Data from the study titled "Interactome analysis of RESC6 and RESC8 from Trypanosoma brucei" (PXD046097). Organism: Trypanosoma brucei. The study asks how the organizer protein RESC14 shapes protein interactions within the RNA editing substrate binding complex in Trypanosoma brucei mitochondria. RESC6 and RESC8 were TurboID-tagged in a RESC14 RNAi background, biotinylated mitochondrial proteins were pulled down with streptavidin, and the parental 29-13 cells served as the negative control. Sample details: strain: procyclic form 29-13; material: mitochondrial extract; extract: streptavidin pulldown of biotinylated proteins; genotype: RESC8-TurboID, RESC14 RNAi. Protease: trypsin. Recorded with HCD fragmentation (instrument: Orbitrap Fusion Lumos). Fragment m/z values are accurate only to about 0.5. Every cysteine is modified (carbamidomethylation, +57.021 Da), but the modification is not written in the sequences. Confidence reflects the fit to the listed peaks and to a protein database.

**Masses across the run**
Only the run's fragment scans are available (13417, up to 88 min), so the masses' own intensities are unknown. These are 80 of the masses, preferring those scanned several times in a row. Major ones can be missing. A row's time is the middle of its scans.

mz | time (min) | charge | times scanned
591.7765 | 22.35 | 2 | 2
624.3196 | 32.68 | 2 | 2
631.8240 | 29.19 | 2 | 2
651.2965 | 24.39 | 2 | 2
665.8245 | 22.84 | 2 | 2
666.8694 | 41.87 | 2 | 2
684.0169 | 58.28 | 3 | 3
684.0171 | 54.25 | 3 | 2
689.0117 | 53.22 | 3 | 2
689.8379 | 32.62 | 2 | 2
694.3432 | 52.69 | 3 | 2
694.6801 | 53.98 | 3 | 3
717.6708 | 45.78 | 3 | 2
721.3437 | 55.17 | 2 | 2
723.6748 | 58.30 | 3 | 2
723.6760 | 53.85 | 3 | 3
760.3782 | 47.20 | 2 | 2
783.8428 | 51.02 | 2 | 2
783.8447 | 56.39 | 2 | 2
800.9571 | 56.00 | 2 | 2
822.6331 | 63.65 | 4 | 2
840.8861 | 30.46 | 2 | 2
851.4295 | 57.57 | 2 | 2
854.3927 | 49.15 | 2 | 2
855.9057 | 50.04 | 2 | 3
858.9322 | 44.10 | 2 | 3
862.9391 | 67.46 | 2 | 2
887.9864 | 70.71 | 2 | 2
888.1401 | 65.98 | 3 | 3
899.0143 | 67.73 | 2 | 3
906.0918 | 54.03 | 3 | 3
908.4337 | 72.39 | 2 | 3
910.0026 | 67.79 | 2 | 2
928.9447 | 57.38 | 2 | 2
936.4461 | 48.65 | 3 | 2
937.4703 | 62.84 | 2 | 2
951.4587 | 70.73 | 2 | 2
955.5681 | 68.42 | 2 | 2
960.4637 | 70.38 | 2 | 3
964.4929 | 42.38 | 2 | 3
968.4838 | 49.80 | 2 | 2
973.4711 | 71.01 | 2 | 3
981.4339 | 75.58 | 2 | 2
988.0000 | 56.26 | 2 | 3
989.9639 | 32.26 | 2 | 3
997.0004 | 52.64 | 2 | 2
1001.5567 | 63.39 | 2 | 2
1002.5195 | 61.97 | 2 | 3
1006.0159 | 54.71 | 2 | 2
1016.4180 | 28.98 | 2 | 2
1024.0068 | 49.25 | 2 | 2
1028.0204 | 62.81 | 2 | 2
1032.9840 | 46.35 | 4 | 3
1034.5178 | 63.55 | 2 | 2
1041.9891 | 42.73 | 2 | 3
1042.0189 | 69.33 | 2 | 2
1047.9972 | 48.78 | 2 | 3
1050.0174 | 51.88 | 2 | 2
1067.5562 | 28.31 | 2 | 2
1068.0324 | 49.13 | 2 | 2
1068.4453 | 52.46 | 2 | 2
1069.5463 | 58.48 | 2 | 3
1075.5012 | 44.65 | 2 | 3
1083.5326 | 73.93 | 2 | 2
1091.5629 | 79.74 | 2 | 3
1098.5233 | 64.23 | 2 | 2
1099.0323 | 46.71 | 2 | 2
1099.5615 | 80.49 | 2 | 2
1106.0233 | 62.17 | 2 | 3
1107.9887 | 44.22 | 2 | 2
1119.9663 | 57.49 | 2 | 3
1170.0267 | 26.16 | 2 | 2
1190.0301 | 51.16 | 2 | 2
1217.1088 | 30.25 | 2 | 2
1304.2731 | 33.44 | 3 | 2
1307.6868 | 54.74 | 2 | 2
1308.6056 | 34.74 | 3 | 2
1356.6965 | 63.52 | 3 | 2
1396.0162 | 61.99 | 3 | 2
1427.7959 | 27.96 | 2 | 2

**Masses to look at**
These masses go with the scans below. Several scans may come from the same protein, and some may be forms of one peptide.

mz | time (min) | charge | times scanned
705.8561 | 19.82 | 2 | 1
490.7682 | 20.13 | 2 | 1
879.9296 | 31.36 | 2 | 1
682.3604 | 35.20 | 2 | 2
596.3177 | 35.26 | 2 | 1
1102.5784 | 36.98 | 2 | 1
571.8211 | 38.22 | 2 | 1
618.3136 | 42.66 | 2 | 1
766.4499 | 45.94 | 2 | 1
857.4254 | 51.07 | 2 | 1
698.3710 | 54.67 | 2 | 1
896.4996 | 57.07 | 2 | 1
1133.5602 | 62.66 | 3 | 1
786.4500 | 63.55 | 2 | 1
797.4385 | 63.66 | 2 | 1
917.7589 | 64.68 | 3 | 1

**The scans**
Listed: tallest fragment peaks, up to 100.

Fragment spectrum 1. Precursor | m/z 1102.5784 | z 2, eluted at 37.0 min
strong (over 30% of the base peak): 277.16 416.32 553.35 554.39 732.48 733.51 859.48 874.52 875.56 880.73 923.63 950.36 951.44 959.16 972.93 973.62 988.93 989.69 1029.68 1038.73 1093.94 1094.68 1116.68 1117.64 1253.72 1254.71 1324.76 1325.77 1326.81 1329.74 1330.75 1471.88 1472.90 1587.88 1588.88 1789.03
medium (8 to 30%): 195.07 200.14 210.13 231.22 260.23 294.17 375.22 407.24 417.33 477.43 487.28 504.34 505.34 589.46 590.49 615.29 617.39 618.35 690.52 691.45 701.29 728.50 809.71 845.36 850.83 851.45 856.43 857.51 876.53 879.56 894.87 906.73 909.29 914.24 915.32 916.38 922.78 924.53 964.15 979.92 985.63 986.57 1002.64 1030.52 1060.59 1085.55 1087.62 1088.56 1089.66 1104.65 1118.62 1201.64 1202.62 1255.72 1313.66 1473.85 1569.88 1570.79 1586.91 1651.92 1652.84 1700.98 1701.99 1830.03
Fragment assignments: 260.23 y2 +IK | 416.32 y4 +GV | 553.35 y5 +H | 690.52 y6 +H | 874.52 y8 +PS | 1002.64 y9 +Q | 1117.64 y10 +N[Deamidated] | 1254.71 y11 +H | 1325.77 y12 +A | 1472.90 y13 +F | 1587.88 y14 +D | 1700.98 y15 +I | 1830.03 y16 +E | 988.93 y17²⁺ +F | 1038.73 y18²⁺ +V | 375.22 b3 +KVF | 504.34 b4 +E | 617.39 b5 +I | 732.48 b6 +D | 879.56 b7 +F | 1087.62 b9 +AH | 1202.62 b10 +N[Deamidated] | 1330.75 b11 +Q | 1651.92 b14 +PSH | 1789.03 b15 +H | 923.63 b16²⁺ +G | 857.51 y8-NH3 | 985.63 y9-NH3 | 487.28 b4-NH3 | 1313.66 b11-NH3 | 589.46 a5 | 1029.68 b18²⁺ or y18-H2O²⁺ | 1093.94 precursor-H2O²⁺ | 417.33 y4 M+1 | 554.39 y5 M+1 | 1118.62 y10 M+1 | 1255.72 y11 M+1 | 1326.81 y12 M+1 | 1473.85 y13 M+1 | 1588.88 y14 M+1 | 1652.84 b14 M+1 | 1701.99 y15 M+1
Call: KVFEIDFAHN[Deamidated]QPSHHGVIK
Probability correct: 65%
Not ruled out: KVFEIDFAHNQ[Deamidated]PSHHGVIK, probability 15%; something else, probability 20%

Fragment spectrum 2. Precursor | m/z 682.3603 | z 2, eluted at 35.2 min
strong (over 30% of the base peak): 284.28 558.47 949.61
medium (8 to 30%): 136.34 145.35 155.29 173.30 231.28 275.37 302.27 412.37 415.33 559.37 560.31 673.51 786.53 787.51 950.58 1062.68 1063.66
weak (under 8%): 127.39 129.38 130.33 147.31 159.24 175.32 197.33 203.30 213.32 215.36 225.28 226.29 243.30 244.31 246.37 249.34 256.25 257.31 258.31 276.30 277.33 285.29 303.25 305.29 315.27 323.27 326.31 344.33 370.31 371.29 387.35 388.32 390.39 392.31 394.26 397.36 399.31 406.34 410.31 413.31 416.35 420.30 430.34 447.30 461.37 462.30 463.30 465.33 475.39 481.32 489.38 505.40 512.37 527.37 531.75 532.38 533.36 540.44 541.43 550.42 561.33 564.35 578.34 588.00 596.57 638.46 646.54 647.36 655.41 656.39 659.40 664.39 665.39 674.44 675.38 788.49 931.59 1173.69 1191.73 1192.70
Fragment assignments: 147.31 y1 +K | 275.37 y2 +K | 390.39 y3 +D | 461.37 y4 +A | 558.47 y5 +P | 786.53 y7 +LD | 949.61 y8 +Y | 1062.68 y9 +L | 1191.73 y10 +E | 173.30 b2 +AT | 302.27 b3 +E | 415.33 b4 +L | 578.34 b5 +Y | 257.31 y2-H2O | 540.44 y5-H2O | 931.59 y8-H2O | 1173.69 y10-H2O | 155.29 b2-H2O | 284.28 b3-H2O | 397.36 b4-H2O | 145.35 a2 | 387.35 a4 | 550.42 a5 | 136.34 Y immonium | 416.35 b4 M+1 | 559.37 y5 M+1 | 787.51 y7 M+1 | 950.58 y8 M+1 | 1063.66 y9 M+1 | 1192.70 y10 M+1
Call: ATELYLDPADKK
Probability correct: 99%

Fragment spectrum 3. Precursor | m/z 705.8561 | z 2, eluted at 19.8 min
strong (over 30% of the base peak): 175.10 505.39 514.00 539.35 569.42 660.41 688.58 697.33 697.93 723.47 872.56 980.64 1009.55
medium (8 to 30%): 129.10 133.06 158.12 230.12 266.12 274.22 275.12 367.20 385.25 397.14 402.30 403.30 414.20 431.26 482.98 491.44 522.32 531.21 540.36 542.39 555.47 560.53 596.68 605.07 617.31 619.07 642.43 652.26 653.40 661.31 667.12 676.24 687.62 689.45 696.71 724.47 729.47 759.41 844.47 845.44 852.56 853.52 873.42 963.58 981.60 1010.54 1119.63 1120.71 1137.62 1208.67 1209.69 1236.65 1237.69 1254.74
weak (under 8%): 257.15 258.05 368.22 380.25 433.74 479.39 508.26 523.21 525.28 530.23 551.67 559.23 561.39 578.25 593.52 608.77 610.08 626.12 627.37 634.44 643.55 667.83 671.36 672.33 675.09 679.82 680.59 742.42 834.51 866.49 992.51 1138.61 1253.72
Fragment assignments: 175.10 y1 +R | 274.22 y2 +V | 402.30 y3 +Q | 539.35 y4 +H | 723.47 y6 +AI | 852.56 y7 +E | 980.64 y8 +Q | 626.12 y10²⁺ +NR | 275.12 b2 +CN | 431.26 b3 +R | 559.23 b4 +Q | 759.41 b6 +EA | 380.25 b6²⁺ | 872.56 b7 +I | 1009.55 b8 +H | 505.39 b8²⁺ | 1137.62 b9 +Q | 1236.65 b10 +V | 158.12 y1-NH3 | 385.25 y3-NH3 | 522.32 y4-NH3 | 634.44 y5-H2O | 834.51 y7-H2O | 963.58 y8-NH3 | 257.15 b2-H2O | 258.05 b2-NH3 | 414.20 b3-NH3 | 671.36 b5-NH3 | 742.42 b6-NH3 | 992.51 b8-NH3 | 133.06 a1 | 844.47 a7 | 1208.67 a10 | 1119.63 y9-NH3 or b9-H2O | 697.33 precursor-H2O²⁺ | 540.36 y4 M+1 | 724.47 y6 M+1 | 853.52 y7 M+1 | 873.42 b7 M+1 | 981.60 y8 M+1 | 1010.54 b8 M+1 | 1138.61 b9 M+1 | 1237.69 b10 M+1
Call: CNRQEAIHQVR
Probability correct: 99%

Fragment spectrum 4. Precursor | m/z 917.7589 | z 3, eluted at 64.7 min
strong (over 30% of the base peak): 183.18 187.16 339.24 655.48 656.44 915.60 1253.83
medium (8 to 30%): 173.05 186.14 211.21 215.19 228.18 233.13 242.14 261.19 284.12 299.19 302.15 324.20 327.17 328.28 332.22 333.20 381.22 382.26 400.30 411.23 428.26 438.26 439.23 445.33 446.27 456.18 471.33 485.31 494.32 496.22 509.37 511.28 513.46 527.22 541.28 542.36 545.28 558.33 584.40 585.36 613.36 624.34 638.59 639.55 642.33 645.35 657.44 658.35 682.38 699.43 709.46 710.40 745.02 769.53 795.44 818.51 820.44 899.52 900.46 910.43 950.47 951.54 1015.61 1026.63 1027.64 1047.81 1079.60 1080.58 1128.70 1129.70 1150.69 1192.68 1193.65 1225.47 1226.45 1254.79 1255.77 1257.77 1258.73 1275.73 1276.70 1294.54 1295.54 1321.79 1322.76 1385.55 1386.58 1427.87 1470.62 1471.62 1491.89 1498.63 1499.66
Fragment assignments: none made
Call: unidentified

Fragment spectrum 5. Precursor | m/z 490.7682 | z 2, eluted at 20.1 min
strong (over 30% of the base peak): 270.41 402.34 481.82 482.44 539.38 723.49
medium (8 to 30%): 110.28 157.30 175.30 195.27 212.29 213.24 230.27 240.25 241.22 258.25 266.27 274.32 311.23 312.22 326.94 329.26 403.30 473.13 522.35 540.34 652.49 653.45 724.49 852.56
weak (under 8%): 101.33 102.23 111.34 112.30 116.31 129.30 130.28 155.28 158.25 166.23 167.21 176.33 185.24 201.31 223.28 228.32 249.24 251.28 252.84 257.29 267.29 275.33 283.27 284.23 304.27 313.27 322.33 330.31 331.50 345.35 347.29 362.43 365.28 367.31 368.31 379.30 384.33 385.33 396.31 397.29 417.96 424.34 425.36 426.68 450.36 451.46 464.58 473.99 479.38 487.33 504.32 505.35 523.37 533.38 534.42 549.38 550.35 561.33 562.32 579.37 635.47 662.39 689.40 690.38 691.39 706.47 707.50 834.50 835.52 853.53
Relative to scan 3, the neutral mass is about 430.18 Da lighter. Recurring here: that scan's y1, y2, y3, y4, y6 and y7. Shifted by that mass: scan 3's b6 to 329.26 (b3 here), b8 to 579.37 (b5 here).
Fragment assignments: 175.30 y1 +R | 274.32 y2 +V | 402.34 y3 +Q | 539.38 y4 +H | 270.41 y4²⁺ | 652.49 y5 +I | 326.94 y5²⁺ | 723.49 y6 +A | 852.56 y7 +E | 258.25 b2 +QE | 329.26 b3 +A | 579.37 b5 +IH | 384.33 y3-H2O | 385.33 y3-NH3 | 522.35 y4-NH3 | 706.47 y6-NH3 | 834.50 y7-H2O | 240.25 b2-H2O | 311.23 b3-H2O | 424.34 b4-H2O | 561.33 b5-H2O | 562.32 b5-NH3 | 689.40 b6-H2O | 690.38 b6-NH3 | 230.27 a2 | 481.82 precursor-H2O²⁺ | 110.28 H immonium | 403.30 y3 M+1 | 523.37 y4-NH3 M+1 | 540.34 y4 M+1 | 653.45 y5 M+1 | 691.39 b6-NH3 M+1 | 724.49 y6 M+1 | 853.53 y7 M+1
Call: QEAIHQVR
Probability correct: 99%

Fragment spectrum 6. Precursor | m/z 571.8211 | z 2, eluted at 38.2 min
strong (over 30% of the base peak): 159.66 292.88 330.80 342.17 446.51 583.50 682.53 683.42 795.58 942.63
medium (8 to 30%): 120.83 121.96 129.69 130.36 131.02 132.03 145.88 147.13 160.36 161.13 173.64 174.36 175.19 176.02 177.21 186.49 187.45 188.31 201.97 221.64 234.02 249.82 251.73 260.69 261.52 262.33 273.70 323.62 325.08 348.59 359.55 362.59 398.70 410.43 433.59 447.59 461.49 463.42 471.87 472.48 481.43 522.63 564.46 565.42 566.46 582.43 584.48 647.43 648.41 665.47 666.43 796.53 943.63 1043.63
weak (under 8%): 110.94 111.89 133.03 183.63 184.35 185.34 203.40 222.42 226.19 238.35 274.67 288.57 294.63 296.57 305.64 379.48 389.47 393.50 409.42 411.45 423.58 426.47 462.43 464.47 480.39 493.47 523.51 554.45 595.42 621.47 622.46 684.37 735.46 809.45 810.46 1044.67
Fragment assignments: 175.19 y1 +R | 446.51 y4 +GVD | 583.50 y5 +H | 682.53 y6 +V | 342.17 y6²⁺ | 795.58 y7 +I | 942.63 y8 +F | 471.87 y8²⁺ | 1043.63 y9 +T | 522.63 y9²⁺ | 461.49 b4 | 665.47 y6-NH3 | 447.59 y4 M+1 | 584.48 y5 M+1 | 666.43 y6-NH3 M+1 | 683.42 y6 M+1 | 796.53 y7 M+1 | 943.63 y8 M+1 | 1044.67 y9 M+1
Call: VTFIVHGVDR
Probability correct: 99%

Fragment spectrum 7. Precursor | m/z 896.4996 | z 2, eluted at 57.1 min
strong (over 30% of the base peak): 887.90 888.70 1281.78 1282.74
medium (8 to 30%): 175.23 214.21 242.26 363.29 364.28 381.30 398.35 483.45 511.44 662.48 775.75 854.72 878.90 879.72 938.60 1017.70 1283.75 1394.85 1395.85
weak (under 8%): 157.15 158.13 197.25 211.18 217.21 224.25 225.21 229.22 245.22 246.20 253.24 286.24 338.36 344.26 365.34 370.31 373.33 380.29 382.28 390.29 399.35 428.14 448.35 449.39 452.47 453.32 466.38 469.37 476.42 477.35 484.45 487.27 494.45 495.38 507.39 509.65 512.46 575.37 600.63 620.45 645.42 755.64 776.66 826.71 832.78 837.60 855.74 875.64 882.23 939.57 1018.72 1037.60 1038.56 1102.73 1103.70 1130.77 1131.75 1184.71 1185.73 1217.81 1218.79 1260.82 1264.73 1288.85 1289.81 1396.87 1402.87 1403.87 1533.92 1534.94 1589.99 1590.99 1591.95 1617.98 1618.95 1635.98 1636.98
Fragment assignments: 175.23 y1 +R | 390.29 y4 +SGA | 575.37 y6 +AN | 662.48 y7 +S | 938.60 y9 +YI | 1037.60 y10 +V | 1184.71 y11 +F | 1281.78 y12 +P | 1394.85 y13 +I | 242.26 b2 +QL | 398.35 b3 +R | 511.44 b4 +I | 755.64 b6 +PF | 854.72 b7 +V | 1017.70 b8 +Y | 1130.77 b9 +I | 1217.81 b10 +S | 1288.85 b11 +A | 1402.87 b12 +N | 1617.98 b15 +SGA | 157.15 y1-H2O | 158.13 y1-NH3 | 229.22 y2-NH3 | 286.24 y3-NH3 | 373.33 y4-NH3 | 487.27 y5-NH3 | 645.42 y7-NH3 | 1264.73 y12-NH3 | 1533.92 y14-NH3 | 224.25 b2-H2O | 225.21 b2-NH3 | 380.29 b3-H2O | 381.30 b3-NH3 | 494.45 b4-NH3 | 837.60 b7-NH3 | 214.21 a2 | 370.31 a3 | 483.45 a4 | 826.71 a7 | 1102.73 a9 | 1260.82 a11 | 1589.99 a15 | 887.90 precursor-H2O²⁺ | 382.28 b3-NH3 M+1 | 399.35 b3 M+1 | 512.46 b4 M+1 | 855.74 b7 M+1 | 939.57 y9 M+1 | 1018.72 b8 M+1 | 1038.56 y10 M+1 | 1131.75 b9 M+1 | 1185.73 y11 M+1 | 1218.79 b10 M+1 | 1282.74 y12 M+1 | 1289.81 b11 M+1 | 1395.85 y13 M+1 | 1403.87 b12 M+1 | 1534.94 y14-NH3 M+1
Call: QLRIPFVYISANSGAR
Probability correct: 99%

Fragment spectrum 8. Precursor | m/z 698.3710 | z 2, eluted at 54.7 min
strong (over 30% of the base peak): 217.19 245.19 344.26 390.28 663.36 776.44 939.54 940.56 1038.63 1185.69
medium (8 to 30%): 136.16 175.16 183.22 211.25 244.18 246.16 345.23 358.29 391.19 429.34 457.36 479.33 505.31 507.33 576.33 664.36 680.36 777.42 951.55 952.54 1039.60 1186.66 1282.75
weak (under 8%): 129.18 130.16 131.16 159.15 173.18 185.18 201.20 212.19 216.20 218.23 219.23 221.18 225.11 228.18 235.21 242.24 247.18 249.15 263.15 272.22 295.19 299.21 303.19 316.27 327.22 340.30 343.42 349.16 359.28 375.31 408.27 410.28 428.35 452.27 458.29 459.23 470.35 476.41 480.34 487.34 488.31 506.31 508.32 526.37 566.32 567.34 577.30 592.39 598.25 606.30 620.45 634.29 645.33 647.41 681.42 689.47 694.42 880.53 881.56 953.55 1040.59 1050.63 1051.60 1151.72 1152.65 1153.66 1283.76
Fragment assignments: 175.16 y1 +R | 303.19 y3 +GA | 390.28 y4 +S | 505.31 y5 +N[Deamidated] | 576.33 y6 +A | 663.36 y7 +S | 776.44 y8 +I | 939.54 y9 +Y | 1038.63 y10 +V | 1185.69 y11 +F | 1282.75 y12 +P | 211.25 b2 +IP | 358.29 b3 +F | 457.36 b4 +V | 620.45 b5 +Y | 228.18 y2-H2O | 487.34 y5-H2O | 645.33 y7-H2O | 340.30 b3-H2O | 183.22 a2 | 429.34 a4 | 592.39 a5 | 689.47 precursor-H2O²⁺ | 136.16 Y immonium | 359.28 b3 M+1 | 391.19 y4 M+1 | 458.29 b4 M+1 | 506.31 y5 M+1 | 577.30 y6 M+1 | 664.36 y7 M+1 | 777.42 y8 M+1 | 940.56 y9 M+1 | 1039.60 y10 M+1 | 1186.66 y11 M+1 | 1283.76 y12 M+1
Call: IPFVYISAN[Deamidated]SGAR
Probability correct: 95%

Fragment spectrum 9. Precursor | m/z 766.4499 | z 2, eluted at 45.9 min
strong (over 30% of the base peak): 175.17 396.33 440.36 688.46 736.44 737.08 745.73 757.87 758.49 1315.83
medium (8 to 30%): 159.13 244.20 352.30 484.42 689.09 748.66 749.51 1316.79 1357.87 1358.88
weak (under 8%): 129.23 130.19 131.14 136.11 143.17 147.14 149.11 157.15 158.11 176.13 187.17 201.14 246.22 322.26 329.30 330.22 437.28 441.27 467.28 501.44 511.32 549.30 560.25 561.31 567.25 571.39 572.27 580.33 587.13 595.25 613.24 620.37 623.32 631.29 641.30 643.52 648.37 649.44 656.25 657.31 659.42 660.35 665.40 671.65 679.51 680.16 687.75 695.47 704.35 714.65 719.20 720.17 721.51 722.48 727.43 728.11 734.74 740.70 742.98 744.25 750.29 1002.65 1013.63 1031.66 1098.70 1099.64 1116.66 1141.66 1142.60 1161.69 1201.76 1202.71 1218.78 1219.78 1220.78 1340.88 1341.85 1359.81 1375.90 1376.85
Fragment assignments: 175.17 y1 +R | 501.44 y4 +IGR | 187.17 b2 +SV | 244.20 b3 +G | 648.37 b7 | 1031.66 b10 +LNR | 1201.76 b12 +IG | 1357.87 b13 +R | 157.15 y1-H2O | 484.42 y4-NH3 | 396.33 b5-H2O | 467.28 b6-H2O | 1013.63 b10-H2O | 1340.88 b13-NH3 | 159.13 a2 | 329.30 a4 | 757.87 precursor-H2O²⁺ | 136.11 Y immonium | 1202.71 b12 M+1 | 1341.85 b13-NH3 M+1 | 1358.88 b13 M+1
Call: SVGIGAYLNRIGRR
Probability correct: 99%

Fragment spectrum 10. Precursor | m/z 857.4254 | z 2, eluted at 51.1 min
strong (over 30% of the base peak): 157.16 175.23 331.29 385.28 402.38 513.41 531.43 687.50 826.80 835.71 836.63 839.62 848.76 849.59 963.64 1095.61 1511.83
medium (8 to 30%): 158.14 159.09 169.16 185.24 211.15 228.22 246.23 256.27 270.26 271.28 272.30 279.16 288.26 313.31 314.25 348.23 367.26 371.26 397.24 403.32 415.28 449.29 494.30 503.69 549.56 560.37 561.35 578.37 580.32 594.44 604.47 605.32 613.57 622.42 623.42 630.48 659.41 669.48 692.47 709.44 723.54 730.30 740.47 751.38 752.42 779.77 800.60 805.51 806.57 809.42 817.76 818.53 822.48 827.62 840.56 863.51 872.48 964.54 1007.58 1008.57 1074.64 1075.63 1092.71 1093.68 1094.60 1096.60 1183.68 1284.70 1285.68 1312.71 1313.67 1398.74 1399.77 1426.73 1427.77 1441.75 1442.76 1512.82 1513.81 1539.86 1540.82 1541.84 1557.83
Fragment assignments: 175.23 y1 +R | 288.26 y2 +L | 402.38 y3 +N | 531.43 y4 +E | 630.48 y5 +V | 687.50 y6 +G | 800.60 y7 +L | 963.64 y8 +Y | 1092.71 y9 +E | 1557.83 y14 | 157.16 b2 +GV | 256.27 b3 +V | 313.31 b4 +G | 622.42 b7 +GTE[Cation:Na] | 751.38 b8 +E | 1183.68 b12 | 1312.71 b13 +E | 1426.73 b14 +N | 1539.86 b15 +L | 270.26 y2-H2O | 271.28 y2-NH3 | 385.28 y3-NH3 | 513.41 y4-H2O | 669.48 y6-H2O | 1074.64 y9-H2O | 1441.75 y13-NH3 | 1540.82 y14-NH3 | 604.47 b7-H2O | 228.22 a3 | 594.44 a7 | 1284.70 a13 | 1398.74 a14 | 848.76 precursor-H2O²⁺ | 403.32 y3 M+1 | 623.42 b7 M+1 | 752.42 b8 M+1 | 964.54 y8 M+1 | 1093.68 y9 M+1 | 1313.67 b13 M+1 | 1427.77 b14 M+1 | 1442.76 y13-NH3 M+1 | 1541.84 y14-NH3 M+1
Call: GVVGGTEEYLGVENLR with a sodium ion in place of a proton (+21.982 Da) (unlocalised)
Probability correct: 90%

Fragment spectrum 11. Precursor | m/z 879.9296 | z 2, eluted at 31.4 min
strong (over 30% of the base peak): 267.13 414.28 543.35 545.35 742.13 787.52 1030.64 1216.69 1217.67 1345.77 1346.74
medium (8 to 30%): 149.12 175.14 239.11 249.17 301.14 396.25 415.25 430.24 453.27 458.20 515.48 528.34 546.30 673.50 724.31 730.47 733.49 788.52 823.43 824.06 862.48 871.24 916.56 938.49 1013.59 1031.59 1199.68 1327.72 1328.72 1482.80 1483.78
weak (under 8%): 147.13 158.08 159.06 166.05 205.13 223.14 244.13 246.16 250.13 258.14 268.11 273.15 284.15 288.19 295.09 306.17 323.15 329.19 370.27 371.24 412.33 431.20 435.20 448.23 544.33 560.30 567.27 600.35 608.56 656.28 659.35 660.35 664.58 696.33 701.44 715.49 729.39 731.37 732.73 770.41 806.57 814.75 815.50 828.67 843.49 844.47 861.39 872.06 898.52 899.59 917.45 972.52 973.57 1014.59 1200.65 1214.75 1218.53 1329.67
Fragment assignments: 175.14 y1 +R | 288.19 y2 +L | 448.23 y3 +C | 545.35 y4 +P | 673.50 y5 +K | 730.47 y6 +G | 787.52 y7 +G | 916.56 y8 +E | 1030.64 y9 +N | 1216.69 y10 +W | 1345.77 y11 +E | 1482.80 y12 +H | 742.13 y12²⁺ | 823.43 y13²⁺ +Y | 414.28 b3 +IYH | 543.35 b4 +E | 729.39 b5 +W | 843.49 b6 +N | 972.52 b7 +E | 1214.75 b10 +GGK | 430.24 y3-H2O | 528.34 y4-NH3 | 770.41 y7-NH3 | 898.52 y8-H2O | 1013.59 y9-NH3 | 1199.68 y10-NH3 | 1327.72 y11-H2O | 1328.72 y11-NH3 | 396.25 b3-H2O | 249.17 a2 | 701.44 a5 | 815.50 a6 | 515.48 b8²⁺ or a4 | 871.24 precursor-H2O²⁺ | 415.25 b3 M+1 | 544.33 b4 M+1 | 546.30 y4 M+1 | 731.37 y6 M+1 | 788.52 y7 M+1 | 844.47 b6 M+1 | 917.45 y8 M+1 | 973.57 b7 M+1 | 1014.59 y9-NH3 M+1 | 1031.59 y9 M+1 | 1200.65 y10-NH3 M+1 | 1217.67 y10 M+1 | 1329.67 y11-NH3 M+1 | 1346.74 y11 M+1 | 1483.78 y12 M+1
Call: IYHEWNEGGKPCLR
Probability correct: 99%

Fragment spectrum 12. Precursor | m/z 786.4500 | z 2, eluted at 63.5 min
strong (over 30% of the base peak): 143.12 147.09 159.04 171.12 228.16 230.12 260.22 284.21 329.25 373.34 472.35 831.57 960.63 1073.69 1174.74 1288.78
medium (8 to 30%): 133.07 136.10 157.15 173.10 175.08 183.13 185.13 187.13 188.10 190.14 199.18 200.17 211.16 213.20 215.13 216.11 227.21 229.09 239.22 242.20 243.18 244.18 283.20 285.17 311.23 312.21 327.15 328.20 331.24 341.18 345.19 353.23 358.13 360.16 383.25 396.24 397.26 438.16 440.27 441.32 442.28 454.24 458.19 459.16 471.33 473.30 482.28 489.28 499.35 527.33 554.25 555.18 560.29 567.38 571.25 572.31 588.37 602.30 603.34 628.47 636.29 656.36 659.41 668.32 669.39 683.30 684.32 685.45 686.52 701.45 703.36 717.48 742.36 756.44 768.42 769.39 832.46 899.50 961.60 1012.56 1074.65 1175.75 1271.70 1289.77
Fragment assignments: 147.09 y1 +K | 260.22 y2 +L | 373.34 y3 +L | 472.35 y4 +V | 717.48 y6 +NM | 831.57 y7 +N | 960.63 y8 +E | 1073.69 y9 +L | 1174.74 y10 +T | 1288.78 y11 +N | 701.45 y12²⁺ +L | 171.12 b2 +AV | 284.21 b3 +L | 499.35 b5 +NT | 242.20 y2-H2O | 1271.70 y11-NH3 | 482.28 b5-NH3 | 143.12 a2 | 471.33 a5 | 473.30 y4 M+1 | 832.46 y7 M+1 | 961.60 y8 M+1 | 1074.65 y9 M+1 | 1175.75 y10 M+1 | 1289.77 y11 M+1
Call: AVLNTLENNMVLLK
Probability correct: 99%

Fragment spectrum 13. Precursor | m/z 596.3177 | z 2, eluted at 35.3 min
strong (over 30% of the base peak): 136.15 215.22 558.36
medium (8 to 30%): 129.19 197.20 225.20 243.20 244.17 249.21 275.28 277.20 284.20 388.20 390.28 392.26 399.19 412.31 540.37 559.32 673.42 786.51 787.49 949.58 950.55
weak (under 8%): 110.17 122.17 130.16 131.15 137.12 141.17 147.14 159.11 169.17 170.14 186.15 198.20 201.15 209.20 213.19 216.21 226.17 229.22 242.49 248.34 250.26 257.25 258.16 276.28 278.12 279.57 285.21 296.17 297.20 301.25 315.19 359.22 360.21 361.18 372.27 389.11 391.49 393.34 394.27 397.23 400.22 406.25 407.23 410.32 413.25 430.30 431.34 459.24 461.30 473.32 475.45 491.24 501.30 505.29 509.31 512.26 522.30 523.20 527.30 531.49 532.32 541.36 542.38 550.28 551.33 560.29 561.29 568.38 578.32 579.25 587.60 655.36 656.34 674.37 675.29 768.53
Compared with scan 2, the neutral mass is about 172.09 Da lighter. Recurring here: scan 2's y1, y2, y3, y4, y5, y7 and y8. Shifted by that mass: that scan's b4 to 243.20 (b2 here), b5 to 406.25 (b3 here).
Fragment assignments: 147.14 y1 +K | 275.28 y2 +K | 390.28 y3 +D | 461.30 y4 +A | 558.36 y5 +P | 673.42 y6 +D | 786.51 y7 +L | 949.58 y8 +Y | 475.45 y8²⁺ | 243.20 b2 +EL | 406.25 b3 +Y | 129.19 y1-H2O | 257.25 y2-H2O | 372.27 y3-H2O | 540.37 y5-H2O | 655.36 y6-H2O | 225.20 b2-H2O | 388.20 b3-H2O | 215.22 a2 | 136.15 Y immonium | 389.11 b3-H2O M+1 | 407.23 b3 M+1 | 559.32 y5 M+1 | 674.37 y6 M+1 | 787.49 y7 M+1 | 950.55 y8 M+1
Call: ELYLDPADKK
Probability correct: 99%

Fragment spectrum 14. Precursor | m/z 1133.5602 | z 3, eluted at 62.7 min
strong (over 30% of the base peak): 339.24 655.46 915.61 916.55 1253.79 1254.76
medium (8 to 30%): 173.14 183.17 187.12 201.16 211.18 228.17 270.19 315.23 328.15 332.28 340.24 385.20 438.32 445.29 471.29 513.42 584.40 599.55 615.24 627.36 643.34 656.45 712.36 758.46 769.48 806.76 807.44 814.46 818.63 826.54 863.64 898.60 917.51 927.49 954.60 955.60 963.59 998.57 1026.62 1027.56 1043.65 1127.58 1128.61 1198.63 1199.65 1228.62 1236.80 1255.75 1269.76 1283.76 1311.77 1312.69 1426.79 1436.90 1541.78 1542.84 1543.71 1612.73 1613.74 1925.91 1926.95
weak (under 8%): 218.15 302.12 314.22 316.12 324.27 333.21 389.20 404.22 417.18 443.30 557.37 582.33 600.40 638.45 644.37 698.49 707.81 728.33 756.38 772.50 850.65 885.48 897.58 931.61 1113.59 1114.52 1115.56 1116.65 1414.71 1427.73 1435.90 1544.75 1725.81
Fragment assignments: none made
Call: not identified

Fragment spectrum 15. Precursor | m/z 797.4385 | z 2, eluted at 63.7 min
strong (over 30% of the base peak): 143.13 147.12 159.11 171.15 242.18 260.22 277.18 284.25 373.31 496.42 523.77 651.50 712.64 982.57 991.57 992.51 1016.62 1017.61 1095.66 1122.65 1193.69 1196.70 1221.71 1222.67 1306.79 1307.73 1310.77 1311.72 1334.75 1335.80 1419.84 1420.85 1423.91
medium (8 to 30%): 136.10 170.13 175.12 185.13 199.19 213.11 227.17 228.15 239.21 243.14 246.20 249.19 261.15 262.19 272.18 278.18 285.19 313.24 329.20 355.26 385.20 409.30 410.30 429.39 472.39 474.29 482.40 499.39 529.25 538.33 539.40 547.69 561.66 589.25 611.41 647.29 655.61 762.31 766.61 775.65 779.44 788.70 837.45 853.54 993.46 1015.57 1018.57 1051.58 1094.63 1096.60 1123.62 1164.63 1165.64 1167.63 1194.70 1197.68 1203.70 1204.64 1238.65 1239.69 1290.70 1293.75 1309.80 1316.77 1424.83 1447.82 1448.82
Against scan 12, the neutral mass is about 21.98 Da heavier. Recurring here: scan 12's b2, b3, b5, y1, y2, y3 and y4. Moved by the same mass, divided by the ion's charge: scan 12's y8 to 982.57, y9 to 1095.66, y10 to 1196.70, y11 to 1310.77, y12²⁺ to 712.64.
Fragment assignments: 147.12 y1 +K | 260.22 y2 +L | 373.31 y3 +L | 472.39 y4 +V | 982.57 y8 | 1095.66 y9 +L | 1196.70 y10 +T | 1310.77 y11 +N | 1423.91 y12 +L | 712.64 y12²⁺ | 171.15 b2 +AV | 284.25 b3 +L | 499.39 b5 +NT | 991.57 b9 | 1122.65 b10 +M | 1221.71 b11 +V | 1334.75 b12 +L | 1447.82 b13 +L | 242.18 y2-H2O | 355.26 y3-H2O | 1293.75 y11-NH3 | 482.40 b5-NH3 | 1203.70 b11-H2O | 1316.77 b12-H2O | 143.13 a2 | 1094.63 a10 | 788.70 precursor-H2O²⁺ | 992.51 b9 M+1 | 1096.60 y9 M+1 | 1123.62 b10 M+1 | 1197.68 y10 M+1 | 1222.67 b11 M+1 | 1311.72 y11 M+1 | 1335.80 b12 M+1 | 1424.83 y12 M+1 | 1448.82 b13 M+1
Call: AVLNTLENNMVLLK, carrying a sodium ion in place of a proton (+21.982 Da) at an undetermined site
Probability correct: 90%

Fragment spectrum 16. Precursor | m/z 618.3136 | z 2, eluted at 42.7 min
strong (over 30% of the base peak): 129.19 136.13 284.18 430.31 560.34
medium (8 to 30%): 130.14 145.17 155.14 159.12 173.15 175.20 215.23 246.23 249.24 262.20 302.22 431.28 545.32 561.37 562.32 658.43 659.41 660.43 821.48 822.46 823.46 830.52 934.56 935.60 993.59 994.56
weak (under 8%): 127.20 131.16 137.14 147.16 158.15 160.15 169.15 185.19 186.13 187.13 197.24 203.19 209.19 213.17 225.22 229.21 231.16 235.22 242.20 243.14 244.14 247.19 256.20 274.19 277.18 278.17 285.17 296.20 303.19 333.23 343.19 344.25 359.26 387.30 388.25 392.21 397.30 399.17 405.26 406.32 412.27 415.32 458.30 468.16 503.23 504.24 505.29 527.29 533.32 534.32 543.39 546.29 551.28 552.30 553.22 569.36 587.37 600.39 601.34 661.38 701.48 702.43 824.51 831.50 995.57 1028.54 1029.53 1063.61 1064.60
Relative to scan 2, this peptide measures about 128.09 Da lighter. The peaks in common include scan 2's b2, b3, b4 and y1. Shifted by that mass: that scan's y3 to 262.20 (y2 here), y4 to 333.23 (y3 here), y5 to 430.31 (y4 here), y7 to 658.43 (y6 here), y8 to 821.48 (y7 here).
Fragment assignments: 147.16 y1 +K | 262.20 y2 +D | 333.23 y3 +A | 430.31 y4 +P | 545.32 y5 +D | 658.43 y6 +L | 821.48 y7 +Y | 934.56 y8 +L | 1063.61 y9 +E | 173.15 b2 +AT | 302.22 b3 +E | 415.32 b4 +L | 129.19 y1-H2O | 412.27 y4-H2O | 527.29 y5-H2O | 155.14 b2-H2O | 284.18 b3-H2O | 397.30 b4-H2O | 560.34 b5-H2O | 145.17 a2 | 274.19 a3 | 387.30 a4 | 136.13 Y immonium | 431.28 y4 M+1 | 546.29 y5 M+1 | 822.46 y7 M+1 | 935.60 y8 M+1 | 1064.60 y9 M+1
Call: ATELYLDPADK
Probability correct: 99%

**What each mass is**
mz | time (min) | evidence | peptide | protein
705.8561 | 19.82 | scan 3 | CNRQEAIHQVR | Tb08.10K10.720
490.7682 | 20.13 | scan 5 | QEAIHQVR | Tb08.10K10.720
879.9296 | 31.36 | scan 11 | IYHEWNEGGKPCLR | Tb08.10K10.720
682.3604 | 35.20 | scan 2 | ATELYLDPADKK | Tb08.10K10.720
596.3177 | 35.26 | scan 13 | ELYLDPADKK | Tb08.10K10.720
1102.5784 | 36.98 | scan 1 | KVFEIDFAHN[Deamidated]QPSHHGVIK (uncertain) | Tb08.10K10.720, if the peptide is right
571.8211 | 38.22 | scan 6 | VTFIVHGVDR | Tb08.10K10.720
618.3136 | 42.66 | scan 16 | ATELYLDPADK | Tb08.10K10.720
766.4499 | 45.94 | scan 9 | SVGIGAYLNRIGRR | Tb08.10K10.720
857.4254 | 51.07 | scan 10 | GVVGGTEEYLGVENLR plus a sodium ion in place of a proton (+21.982 Da), site not determined | Tb08.10K10.720
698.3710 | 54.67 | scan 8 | IPFVYISAN[Deamidated]SGAR | Tb08.10K10.720
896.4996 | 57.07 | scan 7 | QLRIPFVYISANSGAR | Tb08.10K10.720
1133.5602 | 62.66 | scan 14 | no label | -
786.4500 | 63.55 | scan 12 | AVLNTLENNMVLLK | Tb08.10K10.720
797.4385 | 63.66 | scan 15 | AVLNTLENNMVLLK + a sodium ion in place of a proton (+21.982 Da) (site open) | Tb08.10K10.720
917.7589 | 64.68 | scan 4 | no label | -

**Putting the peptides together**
- Scans 2, 3, 5, 6, 7, 8, 9, 10, 11, 12, 13, 15 and 16: 12 peptides of Acetyl-CoA carboxylase, putative (Tb08.10K10.720, Q57YR7). These scans cover residues 857-867, 894-907, 1125-1134, 1323-1336, 1474-1485, 1556-1571, 1636-1651 and 1677-1690 of its 2181 residues. Scan 1 may belong here too.